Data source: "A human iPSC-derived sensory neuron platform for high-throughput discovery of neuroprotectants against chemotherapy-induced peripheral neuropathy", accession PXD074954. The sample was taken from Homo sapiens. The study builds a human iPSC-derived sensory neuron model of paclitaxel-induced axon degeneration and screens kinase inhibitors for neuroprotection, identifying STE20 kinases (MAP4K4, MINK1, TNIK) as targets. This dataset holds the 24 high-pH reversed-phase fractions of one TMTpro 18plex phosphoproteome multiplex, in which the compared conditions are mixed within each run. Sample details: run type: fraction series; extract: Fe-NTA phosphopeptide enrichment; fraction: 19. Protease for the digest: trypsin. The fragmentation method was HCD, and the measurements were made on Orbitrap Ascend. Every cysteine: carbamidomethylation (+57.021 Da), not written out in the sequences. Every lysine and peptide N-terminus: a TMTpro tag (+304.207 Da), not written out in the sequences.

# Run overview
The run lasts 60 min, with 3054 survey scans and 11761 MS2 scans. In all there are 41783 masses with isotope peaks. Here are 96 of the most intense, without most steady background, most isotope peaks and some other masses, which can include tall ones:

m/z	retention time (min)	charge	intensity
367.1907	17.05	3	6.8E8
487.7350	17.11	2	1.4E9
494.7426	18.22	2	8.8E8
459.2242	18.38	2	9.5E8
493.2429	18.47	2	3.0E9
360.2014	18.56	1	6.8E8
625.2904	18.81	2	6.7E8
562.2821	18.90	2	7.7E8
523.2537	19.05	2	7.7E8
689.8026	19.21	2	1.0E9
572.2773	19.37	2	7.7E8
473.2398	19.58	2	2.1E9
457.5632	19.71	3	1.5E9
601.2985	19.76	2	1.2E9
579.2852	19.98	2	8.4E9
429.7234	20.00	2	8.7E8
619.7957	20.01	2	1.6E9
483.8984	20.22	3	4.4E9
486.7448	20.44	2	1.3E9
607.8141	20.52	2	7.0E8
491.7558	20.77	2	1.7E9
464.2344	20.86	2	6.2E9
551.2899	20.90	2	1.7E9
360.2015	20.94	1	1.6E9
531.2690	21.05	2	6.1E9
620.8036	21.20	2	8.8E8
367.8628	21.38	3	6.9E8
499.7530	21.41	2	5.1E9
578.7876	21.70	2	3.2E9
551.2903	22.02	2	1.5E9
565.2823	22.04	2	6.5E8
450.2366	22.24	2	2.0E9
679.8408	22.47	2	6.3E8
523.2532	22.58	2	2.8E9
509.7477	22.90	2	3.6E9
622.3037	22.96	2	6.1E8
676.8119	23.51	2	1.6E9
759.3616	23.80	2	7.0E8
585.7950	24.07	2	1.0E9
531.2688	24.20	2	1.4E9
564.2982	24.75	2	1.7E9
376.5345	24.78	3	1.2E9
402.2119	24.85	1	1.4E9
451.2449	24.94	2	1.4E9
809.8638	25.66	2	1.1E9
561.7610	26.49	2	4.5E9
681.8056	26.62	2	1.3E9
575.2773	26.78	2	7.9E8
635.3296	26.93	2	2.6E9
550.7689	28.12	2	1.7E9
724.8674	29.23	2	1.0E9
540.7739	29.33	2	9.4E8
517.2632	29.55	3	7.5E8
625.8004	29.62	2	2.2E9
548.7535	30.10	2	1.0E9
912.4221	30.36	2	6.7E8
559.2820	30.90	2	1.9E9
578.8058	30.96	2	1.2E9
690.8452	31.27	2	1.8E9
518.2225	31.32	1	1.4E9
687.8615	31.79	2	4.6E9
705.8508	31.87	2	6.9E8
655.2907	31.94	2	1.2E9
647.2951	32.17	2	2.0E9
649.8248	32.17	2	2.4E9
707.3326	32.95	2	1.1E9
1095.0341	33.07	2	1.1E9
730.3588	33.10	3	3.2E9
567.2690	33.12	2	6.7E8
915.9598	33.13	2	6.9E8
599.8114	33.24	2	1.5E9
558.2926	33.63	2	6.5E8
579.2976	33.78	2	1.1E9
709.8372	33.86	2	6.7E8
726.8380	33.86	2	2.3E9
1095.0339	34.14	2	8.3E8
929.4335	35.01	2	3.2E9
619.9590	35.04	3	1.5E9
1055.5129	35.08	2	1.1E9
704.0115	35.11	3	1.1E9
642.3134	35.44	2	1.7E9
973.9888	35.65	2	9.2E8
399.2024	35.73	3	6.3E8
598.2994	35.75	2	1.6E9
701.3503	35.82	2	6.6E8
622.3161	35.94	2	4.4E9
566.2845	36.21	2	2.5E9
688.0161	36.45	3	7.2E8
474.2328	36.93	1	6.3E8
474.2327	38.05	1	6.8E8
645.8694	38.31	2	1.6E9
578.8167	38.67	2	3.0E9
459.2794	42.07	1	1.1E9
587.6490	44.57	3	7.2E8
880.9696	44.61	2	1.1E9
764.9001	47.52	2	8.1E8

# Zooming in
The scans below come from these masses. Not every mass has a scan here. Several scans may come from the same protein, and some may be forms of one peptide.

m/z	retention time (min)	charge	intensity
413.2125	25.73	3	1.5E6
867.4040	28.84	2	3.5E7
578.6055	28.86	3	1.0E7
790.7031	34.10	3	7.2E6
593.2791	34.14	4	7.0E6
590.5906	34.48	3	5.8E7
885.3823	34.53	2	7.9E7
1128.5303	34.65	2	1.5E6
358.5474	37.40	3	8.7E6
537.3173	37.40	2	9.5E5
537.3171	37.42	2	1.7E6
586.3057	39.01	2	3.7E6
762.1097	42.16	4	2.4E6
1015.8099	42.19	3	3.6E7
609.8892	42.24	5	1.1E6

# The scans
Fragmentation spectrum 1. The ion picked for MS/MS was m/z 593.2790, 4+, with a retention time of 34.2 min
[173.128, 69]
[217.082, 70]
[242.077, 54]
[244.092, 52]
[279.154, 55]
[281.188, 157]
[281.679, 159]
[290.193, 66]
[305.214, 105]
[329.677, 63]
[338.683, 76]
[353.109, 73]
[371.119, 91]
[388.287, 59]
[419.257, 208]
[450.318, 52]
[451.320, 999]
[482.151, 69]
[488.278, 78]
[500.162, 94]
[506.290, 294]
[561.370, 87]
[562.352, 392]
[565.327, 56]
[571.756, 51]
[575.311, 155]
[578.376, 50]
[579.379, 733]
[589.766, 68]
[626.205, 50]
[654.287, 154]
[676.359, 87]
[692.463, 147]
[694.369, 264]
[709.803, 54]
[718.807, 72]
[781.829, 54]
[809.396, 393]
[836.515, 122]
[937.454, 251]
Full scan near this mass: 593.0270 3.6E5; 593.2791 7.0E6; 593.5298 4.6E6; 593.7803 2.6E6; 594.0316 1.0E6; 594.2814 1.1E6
Peptide call: NSSTDQGS[+79.9663]DEEGSLQK
Estimated probability: 99%
From: General transcription factor 3C polypeptide 1 (GTF3C1, Q12789)
Annotated peaks:
451.320,y1
579.379,y2
290.193,y2(2+)
692.463,y3
836.515,y5
419.257,b1
506.290,b2
694.369,b4
809.396,b5
937.454,b6
561.370,y2-18
562.352,y2-17
281.679,y2-17(2+)
488.278,b2-18
575.311,b3-18
676.359,b4-18
565.327,a3
217.082,int(TD)
244.092,int(DQ)
305.214,intact tag

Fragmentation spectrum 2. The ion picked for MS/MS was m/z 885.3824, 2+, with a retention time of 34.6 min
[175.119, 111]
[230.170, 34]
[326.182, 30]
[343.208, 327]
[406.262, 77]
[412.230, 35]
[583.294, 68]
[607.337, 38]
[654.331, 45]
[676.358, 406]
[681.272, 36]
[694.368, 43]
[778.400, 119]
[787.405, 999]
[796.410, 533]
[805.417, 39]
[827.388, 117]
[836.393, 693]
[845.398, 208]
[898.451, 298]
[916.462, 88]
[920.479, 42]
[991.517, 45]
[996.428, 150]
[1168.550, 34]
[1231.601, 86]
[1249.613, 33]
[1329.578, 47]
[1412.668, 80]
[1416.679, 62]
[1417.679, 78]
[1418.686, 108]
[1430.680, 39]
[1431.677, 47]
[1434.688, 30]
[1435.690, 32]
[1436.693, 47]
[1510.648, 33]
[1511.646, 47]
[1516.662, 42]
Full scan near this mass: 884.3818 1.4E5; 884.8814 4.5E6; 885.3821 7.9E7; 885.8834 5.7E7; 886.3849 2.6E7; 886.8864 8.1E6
Peptide call: TGSGS[+79.9663]PFAGNS[+79.9663]PAR
Estimated probability: 99%
From: Zinc finger CCCH domain-containing protein 4 (ZC3H4, Q9UPT8)
Annotated peaks:
175.119,y1
343.208,y3
681.272,y6
996.428,y9
406.262,b1
607.337,b4
326.182,y3-17
412.230,y4-98
583.294,y6-98
654.331,y7-98
898.451,y9-98
676.358,b5-98
920.479,b7-98
991.517,b8-98
1329.578,b11-98
836.393,prec-98(2+)

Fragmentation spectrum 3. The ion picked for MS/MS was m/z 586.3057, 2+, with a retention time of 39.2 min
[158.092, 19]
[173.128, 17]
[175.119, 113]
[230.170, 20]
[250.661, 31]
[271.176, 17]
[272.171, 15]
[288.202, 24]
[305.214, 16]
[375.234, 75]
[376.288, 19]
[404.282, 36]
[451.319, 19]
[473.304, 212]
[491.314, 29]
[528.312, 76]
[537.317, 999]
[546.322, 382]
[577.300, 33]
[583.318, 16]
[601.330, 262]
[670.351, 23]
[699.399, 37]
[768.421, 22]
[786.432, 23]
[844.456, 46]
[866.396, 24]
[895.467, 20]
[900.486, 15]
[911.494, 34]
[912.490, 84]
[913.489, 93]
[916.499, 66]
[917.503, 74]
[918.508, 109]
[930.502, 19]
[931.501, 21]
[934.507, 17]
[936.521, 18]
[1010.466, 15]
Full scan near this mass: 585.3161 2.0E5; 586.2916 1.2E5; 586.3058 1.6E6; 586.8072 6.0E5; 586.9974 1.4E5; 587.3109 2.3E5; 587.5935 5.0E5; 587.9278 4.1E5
Peptide call: VS[+79.9663]PESIR
Estimated probability: 99%
From: Protein turtle homolog B (IGSF9B, Q9UPX0)
Annotated peaks:
175.119,y1
288.202,y2
375.234,y3
601.330,y5
404.282,b1
158.092,y1-17
271.176,y2-17
583.318,y5-18
670.351,y6-98
473.304,b2-98
699.399,b4-98
786.432,b5-98
866.396,b5-18
376.288,a1
537.317,prec-98(2+)
577.300,prec-18(2+)
305.214,intact tag

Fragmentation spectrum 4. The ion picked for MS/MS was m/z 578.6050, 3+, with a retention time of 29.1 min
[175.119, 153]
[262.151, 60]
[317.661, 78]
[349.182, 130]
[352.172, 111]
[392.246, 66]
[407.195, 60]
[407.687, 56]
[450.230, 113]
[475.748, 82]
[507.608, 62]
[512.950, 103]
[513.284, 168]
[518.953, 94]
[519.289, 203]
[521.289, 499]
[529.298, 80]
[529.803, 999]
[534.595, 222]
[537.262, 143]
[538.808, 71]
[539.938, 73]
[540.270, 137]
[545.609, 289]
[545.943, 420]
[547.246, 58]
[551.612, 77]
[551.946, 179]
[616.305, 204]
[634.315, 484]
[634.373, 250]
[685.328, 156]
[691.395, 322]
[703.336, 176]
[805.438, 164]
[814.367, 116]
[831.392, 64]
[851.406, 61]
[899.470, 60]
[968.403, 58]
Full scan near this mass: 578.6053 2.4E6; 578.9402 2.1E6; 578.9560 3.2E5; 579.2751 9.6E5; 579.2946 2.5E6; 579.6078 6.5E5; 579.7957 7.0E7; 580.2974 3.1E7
Peptide call: SELGNQS[+79.9663]PSTSSR
Estimated probability: 99%
From: Torsin-1A-interacting protein 1 (TOR1AIP1, Q5JTV8)
Annotated peaks:
175.119,y1
262.151,y2
349.182,y3
450.230,y4
537.262,y5
634.315,y6
317.661,y6(2+)
392.246,b1
521.289,b2
634.373,b3
691.395,b4
805.438,b5
616.305,y6-18
703.336,y7-98
352.172,y7-98(2+)
831.392,y8-98
545.943,prec-98(3+)

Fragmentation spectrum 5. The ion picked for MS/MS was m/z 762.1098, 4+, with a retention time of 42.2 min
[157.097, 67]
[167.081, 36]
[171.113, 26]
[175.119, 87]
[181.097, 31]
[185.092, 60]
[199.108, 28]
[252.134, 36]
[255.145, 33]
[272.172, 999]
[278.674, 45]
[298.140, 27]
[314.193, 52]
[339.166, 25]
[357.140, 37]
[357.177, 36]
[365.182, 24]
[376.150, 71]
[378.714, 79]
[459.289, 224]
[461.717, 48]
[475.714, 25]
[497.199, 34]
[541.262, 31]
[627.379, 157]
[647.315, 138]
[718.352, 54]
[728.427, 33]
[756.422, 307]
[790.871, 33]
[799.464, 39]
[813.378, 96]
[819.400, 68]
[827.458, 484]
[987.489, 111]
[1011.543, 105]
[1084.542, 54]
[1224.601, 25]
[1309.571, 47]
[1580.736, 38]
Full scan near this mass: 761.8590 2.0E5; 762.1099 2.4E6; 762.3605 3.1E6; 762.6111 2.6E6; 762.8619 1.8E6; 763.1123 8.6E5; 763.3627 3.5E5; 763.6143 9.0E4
Peptide call: PGPAEAPSPTASPSGDAS[+79.9663]PPATAPYDPR
Estimated probability: 90%
From: Zinc finger CCCH domain-containing protein 4 (ZC3H4, Q9UPT8)
Annotated peaks:
175.119,y1
272.172,y2
647.315,y5
718.352,y6
819.400,y7
987.489,y9
1084.542,y10
459.289,b2
627.379,b4
756.422,b5
827.458,b6
1011.543,b8
255.145,y2-17
1224.601,y12-98
1580.736,y16-98
790.871,y16-98(2+)
728.427,a5
799.464,a6
157.097,int(PS-28)
167.081,int(PS-18)
171.113,int(PT-28)
181.097,int(PT-18)
185.092,int(PS)
199.108,int(PT)
298.140,int(PAE)
357.140,int(PSGD)
357.177,int(SPTA)
376.150,int(PYD)
541.262,int(PSPTAS)

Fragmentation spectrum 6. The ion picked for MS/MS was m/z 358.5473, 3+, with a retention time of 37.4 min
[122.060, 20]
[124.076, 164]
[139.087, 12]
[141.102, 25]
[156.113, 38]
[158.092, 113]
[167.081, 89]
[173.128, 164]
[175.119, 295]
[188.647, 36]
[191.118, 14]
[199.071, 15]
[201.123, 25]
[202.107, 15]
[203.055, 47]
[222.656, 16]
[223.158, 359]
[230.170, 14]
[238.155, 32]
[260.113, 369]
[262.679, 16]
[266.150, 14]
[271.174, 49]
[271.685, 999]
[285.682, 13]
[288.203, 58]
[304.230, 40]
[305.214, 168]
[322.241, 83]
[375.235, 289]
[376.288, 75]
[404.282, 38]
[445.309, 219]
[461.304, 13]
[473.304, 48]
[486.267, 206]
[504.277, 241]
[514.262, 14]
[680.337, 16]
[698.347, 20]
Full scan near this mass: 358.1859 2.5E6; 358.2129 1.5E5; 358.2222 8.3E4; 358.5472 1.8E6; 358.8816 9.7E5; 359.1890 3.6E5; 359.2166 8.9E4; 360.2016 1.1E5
Relative to scan 3, the neutral mass is about 97.98 Da lighter. The peaks in common include scan 3's b1, y1, y2 and y3.
Peptide call: VS[-18.0106]PESIR
Estimated probability: 90%
From: Protein turtle homolog B (IGSF9B, Q9UPX0)
Annotated peaks:
175.119,y1
288.203,y2
375.235,y3
504.277,y4
404.282,b1
473.304,b2
158.092,y1-17
271.174,y2-17
486.267,y4-18
376.288,a1
445.309,a2
305.214,intact tag

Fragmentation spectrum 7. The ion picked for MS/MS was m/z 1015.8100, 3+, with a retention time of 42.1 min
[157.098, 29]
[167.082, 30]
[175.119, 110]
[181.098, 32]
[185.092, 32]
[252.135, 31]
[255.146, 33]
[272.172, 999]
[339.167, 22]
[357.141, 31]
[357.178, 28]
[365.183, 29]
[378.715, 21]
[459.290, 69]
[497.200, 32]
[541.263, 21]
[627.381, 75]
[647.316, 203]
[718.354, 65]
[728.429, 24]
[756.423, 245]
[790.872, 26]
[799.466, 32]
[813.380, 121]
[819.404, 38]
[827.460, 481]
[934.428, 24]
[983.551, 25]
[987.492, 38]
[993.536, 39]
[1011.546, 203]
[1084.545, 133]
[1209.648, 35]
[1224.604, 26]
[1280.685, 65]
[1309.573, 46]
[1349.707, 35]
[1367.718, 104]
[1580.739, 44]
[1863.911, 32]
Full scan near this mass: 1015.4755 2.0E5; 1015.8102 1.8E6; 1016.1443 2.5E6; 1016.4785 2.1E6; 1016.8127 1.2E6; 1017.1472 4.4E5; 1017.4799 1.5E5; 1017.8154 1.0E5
Same neutral mass as scan 5, at another charge and at about the same time. Recurring here: scan 5's b8, y1, y2, y5, y6, y7, y9 and y10.
Peptide call: PGPAEAPSPTASPSGDAS[+79.9663]PPATAPYDPR
Estimated probability: 95%
Also possible: PGPAEAPSPTASPS[+79.9663]GDASPPATAPYDPR, 5%
From: Zinc finger CCCH domain-containing protein 4 (ZC3H4, Q9UPT8)
Annotated peaks (top candidate):
175.119,y1
272.172,y2
647.316,y5
718.354,y6
819.404,y7
987.492,y9
1084.545,y10
459.290,b2
627.381,b4
756.423,b5
827.460,b6
1011.546,b8
1209.648,b10
1280.685,b11
1367.718,b12
255.146,y2-17
1224.604,y12-98
1580.739,y16-98
790.872,y16-98(2+)
993.536,b8-18
1349.707,b12-18
1863.911,b18-98
728.429,a5
799.466,a6
983.551,a8
157.098,int(PS-28)
167.082,int(PS-18)
185.092,int(PS)
357.141,int(PSGD)
357.178,int(SPTA)
541.263,int(PSPTAS)

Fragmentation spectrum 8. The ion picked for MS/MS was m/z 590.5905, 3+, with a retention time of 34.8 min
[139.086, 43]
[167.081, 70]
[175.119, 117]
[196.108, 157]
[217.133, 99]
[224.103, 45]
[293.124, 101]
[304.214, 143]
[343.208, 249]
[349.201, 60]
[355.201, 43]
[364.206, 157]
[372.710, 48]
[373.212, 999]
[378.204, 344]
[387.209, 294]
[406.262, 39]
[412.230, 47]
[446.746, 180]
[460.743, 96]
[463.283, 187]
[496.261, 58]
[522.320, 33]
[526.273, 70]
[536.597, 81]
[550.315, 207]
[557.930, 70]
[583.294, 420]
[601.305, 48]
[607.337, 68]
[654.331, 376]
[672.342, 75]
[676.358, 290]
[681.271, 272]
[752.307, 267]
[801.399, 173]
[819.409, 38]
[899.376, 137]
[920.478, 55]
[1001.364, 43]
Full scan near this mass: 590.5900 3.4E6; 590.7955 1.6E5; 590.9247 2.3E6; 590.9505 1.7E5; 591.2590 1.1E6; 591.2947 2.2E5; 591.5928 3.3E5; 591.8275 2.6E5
Same neutral mass as scan 2, in a different charge state and at about the same time. Recurring here: that scan's b1, b4, y1, y3 and y6.
Peptide call: TGSGS[+79.9663]PFAGNS[+79.9663]PAR
Estimated probability: 99%
From: Zinc finger CCCH domain-containing protein 4 (ZC3H4, Q9UPT8)
Annotated peaks:
175.119,y1
343.208,y3
681.271,y6
752.307,y7
899.376,y8
406.262,b1
463.283,b2
550.315,b3
607.337,b4
412.230,y4-98
526.273,y5-98
583.294,y6-98
654.331,y7-98
801.399,y8-98
676.358,b5-98
920.478,b7-98
522.320,a3
557.930,prec-98(3+)

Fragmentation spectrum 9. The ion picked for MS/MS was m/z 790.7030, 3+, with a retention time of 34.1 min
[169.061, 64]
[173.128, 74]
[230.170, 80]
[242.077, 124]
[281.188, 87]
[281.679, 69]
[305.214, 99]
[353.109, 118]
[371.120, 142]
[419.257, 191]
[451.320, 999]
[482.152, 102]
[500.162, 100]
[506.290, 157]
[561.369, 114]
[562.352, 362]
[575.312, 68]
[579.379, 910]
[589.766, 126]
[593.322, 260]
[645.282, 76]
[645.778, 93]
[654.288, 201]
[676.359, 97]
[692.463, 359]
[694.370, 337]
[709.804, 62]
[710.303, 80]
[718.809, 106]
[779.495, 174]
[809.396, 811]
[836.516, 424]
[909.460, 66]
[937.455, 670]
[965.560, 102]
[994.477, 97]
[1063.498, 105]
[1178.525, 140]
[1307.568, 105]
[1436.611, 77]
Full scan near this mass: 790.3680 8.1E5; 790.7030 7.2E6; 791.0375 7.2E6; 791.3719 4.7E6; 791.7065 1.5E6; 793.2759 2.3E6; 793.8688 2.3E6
Same neutral mass as scan 1, in a different charge state and at about the same time. Shared peaks include that scan's b2, b4, b5, b6, y1, y2, y3 and y5.
Peptide call: NSSTDQGS[+79.9663]DEEGSLQK
Estimated probability: 99%
From: General transcription factor 3C polypeptide 1 (GTF3C1, Q12789)
Annotated peaks:
451.320,y1
579.379,y2
692.463,y3
779.495,y4
836.516,y5
965.560,y6
419.257,b1
506.290,b2
593.322,b3
694.370,b4
809.396,b5
937.455,b6
994.477,b7
561.369,y2-18
562.352,y2-17
281.679,y2-17(2+)
575.312,b3-18
676.359,b4-18
1063.498,b8-98
1178.525,b9-98
1307.568,b10-98
1436.611,b11-98
909.460,a6
305.214,intact tag

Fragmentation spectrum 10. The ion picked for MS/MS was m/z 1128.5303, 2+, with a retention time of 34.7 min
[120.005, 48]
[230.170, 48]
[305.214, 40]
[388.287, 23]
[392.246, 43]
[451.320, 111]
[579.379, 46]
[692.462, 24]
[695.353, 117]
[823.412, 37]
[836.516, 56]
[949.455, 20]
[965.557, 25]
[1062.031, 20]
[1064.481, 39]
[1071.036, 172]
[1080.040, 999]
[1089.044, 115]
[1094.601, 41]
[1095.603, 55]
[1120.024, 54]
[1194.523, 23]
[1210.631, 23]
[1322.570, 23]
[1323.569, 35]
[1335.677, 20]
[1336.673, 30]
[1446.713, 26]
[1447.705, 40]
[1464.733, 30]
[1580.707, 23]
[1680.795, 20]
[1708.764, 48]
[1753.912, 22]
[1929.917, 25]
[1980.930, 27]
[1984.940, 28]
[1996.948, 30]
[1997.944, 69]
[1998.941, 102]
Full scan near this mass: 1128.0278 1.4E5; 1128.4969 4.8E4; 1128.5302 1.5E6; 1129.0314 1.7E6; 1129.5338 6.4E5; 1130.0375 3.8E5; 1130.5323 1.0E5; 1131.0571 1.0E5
Relative to scan 1, the neutral mass is about 114.04 Da lighter. Shared peaks include scan 1's y1, y2, y3 and y5. Shifted by that mass: that scan's b2 to 392.246 (b1 here), b5 to 695.353 (b4 here), b6 to 823.412 (b5 here).
Peptide call: SSTDQGS[+79.9663]DEEGSLQK
Estimated probability: 99%
From: General transcription factor 3C polypeptide 1 (GTF3C1, Q12789)
Annotated peaks:
451.320,y1
579.379,y2
692.462,y3
836.516,y5
965.557,y6
1094.601,y7
392.246,b1
695.353,b4
823.412,b5
1335.677,y10-98
949.455,b7-98
1064.481,b8-98
1322.570,b10-98
1120.024,prec-17(2+)
305.214,intact tag
1095.603,y7 M+1
1323.569,b10-98 M+1
1336.673,y10-98 M+1

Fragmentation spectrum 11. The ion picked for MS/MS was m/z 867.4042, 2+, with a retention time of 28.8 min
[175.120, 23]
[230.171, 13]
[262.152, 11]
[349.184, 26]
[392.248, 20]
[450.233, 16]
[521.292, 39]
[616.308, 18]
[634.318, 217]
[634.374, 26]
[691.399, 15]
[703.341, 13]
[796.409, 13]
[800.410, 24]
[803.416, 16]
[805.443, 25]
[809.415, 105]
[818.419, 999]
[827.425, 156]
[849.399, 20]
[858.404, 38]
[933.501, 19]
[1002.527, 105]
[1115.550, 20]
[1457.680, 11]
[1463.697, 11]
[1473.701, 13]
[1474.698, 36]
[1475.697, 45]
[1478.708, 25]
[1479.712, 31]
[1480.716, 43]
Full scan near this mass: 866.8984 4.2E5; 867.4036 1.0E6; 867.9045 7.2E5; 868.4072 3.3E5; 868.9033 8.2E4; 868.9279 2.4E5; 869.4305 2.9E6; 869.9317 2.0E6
The same neutral mass as scan 4, at another charge and at about the same time. Recurring here: that scan's b3, b4, b5, y1, y2, y3, y4 and y6.
Peptide call: SELGNQS[+79.9663]PSTSSR
Estimated probability: 99%
From: Torsin-1A-interacting protein 1 (TOR1AIP1, Q5JTV8)
Annotated peaks:
175.120,y1
262.152,y2
349.184,y3
450.233,y4
634.318,y6
392.248,b1
521.292,b2
634.374,b3
691.399,b4
805.443,b5
933.501,b6
616.308,y6-18
703.341,y7-98
1115.550,y11-98
1002.527,b7-98
818.419,prec-98(2+)
858.404,prec-18(2+)

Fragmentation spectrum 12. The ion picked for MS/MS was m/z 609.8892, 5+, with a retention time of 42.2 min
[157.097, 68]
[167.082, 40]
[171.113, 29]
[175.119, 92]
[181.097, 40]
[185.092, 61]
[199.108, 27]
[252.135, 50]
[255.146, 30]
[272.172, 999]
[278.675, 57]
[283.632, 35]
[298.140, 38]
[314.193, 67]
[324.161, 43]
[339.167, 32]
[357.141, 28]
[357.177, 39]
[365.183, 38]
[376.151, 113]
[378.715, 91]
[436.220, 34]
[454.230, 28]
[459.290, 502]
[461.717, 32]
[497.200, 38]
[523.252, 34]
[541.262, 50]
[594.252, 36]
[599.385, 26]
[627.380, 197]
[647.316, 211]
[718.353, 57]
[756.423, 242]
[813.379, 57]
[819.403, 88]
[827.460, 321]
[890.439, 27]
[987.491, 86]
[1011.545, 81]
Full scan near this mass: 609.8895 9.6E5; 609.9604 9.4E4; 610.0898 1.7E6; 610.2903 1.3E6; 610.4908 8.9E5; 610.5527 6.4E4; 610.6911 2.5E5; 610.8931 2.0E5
Peptide call: PGPAEAPSPTASPSGDAS[+79.9663]PPATAPYDPR
Estimated probability: 45%
Also possible: PGPAEAPSPTAS[+79.9663]PSGDASPPATAPYDPR, 30%; PGPAEAPSPTASPS[+79.9663]GDASPPATAPYDPR, 5%
From: Zinc finger CCCH domain-containing protein 4 (ZC3H4, Q9UPT8)
Annotated peaks (top candidate):
175.119,y1
272.172,y2
647.316,y5
324.161,y5(2+)
718.353,y6
819.403,y7
890.439,y8
987.491,y9
459.290,b2
627.380,b4
756.423,b5
827.460,b6
1011.545,b8
255.146,y2-17
599.385,a4
157.097,int(PS-28)
167.082,int(PS-18)
171.113,int(PT-28)
181.097,int(PT-18)
185.092,int(PS)
199.108,int(PT)
298.140,int(PAE)
357.141,int(PSGD)
357.177,int(SPTA)
376.151,int(PYD)
454.230,int(PSPTA)
541.262,int(PSPTAS)

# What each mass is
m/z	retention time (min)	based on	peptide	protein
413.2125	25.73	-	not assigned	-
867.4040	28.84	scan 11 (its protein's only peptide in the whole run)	SELGNQS[+79.9663]PSTSSR	TOR1AIP1 (rests on one peptide)
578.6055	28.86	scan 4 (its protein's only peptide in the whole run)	SELGNQS[+79.9663]PSTSSR	TOR1AIP1 (rests on one peptide)
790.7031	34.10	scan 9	NSSTDQGS[+79.9663]DEEGSLQK	GTF3C1
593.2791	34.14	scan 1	NSSTDQGS[+79.9663]DEEGSLQK	GTF3C1
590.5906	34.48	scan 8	TGSGS[+79.9663]PFAGNS[+79.9663]PAR	ZC3H4
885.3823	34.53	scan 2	TGSGS[+79.9663]PFAGNS[+79.9663]PAR	ZC3H4
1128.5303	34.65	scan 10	SSTDQGS[+79.9663]DEEGSLQK	GTF3C1
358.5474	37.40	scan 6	VS[-18.0106]PESIR	IGSF9B
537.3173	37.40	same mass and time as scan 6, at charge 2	VS[-18.0106]PESIR	IGSF9B
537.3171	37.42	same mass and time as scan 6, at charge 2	VS[-18.0106]PESIR	IGSF9B
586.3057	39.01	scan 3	VS[+79.9663]PESIR	IGSF9B
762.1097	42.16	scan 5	PGPAEAPSPTASPSGDAS[+79.9663]PPATAPYDPR	ZC3H4
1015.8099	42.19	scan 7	PGPAEAPSPTASPSGDAS[+79.9663]PPATAPYDPR (site uncertain)	ZC3H4
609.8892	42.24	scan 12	PGPAEAPSPTASPSGDAS[+79.9663]PPATAPYDPR (site uncertain)	ZC3H4

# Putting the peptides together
- Scans 1, 9 and 10: 2 peptides of General transcription factor 3C polypeptide 1 (GTF3C1, Q12789). These scans cover residues 1061-1076 of its 2109 residues.
- Scans 2, 5, 7, 8 and 12: 2 peptides of Zinc finger CCCH domain-containing protein 4 (ZC3H4, Q9UPT8). These scans cover residues 1097-1124 and 1265-1278 of its 1303 residues.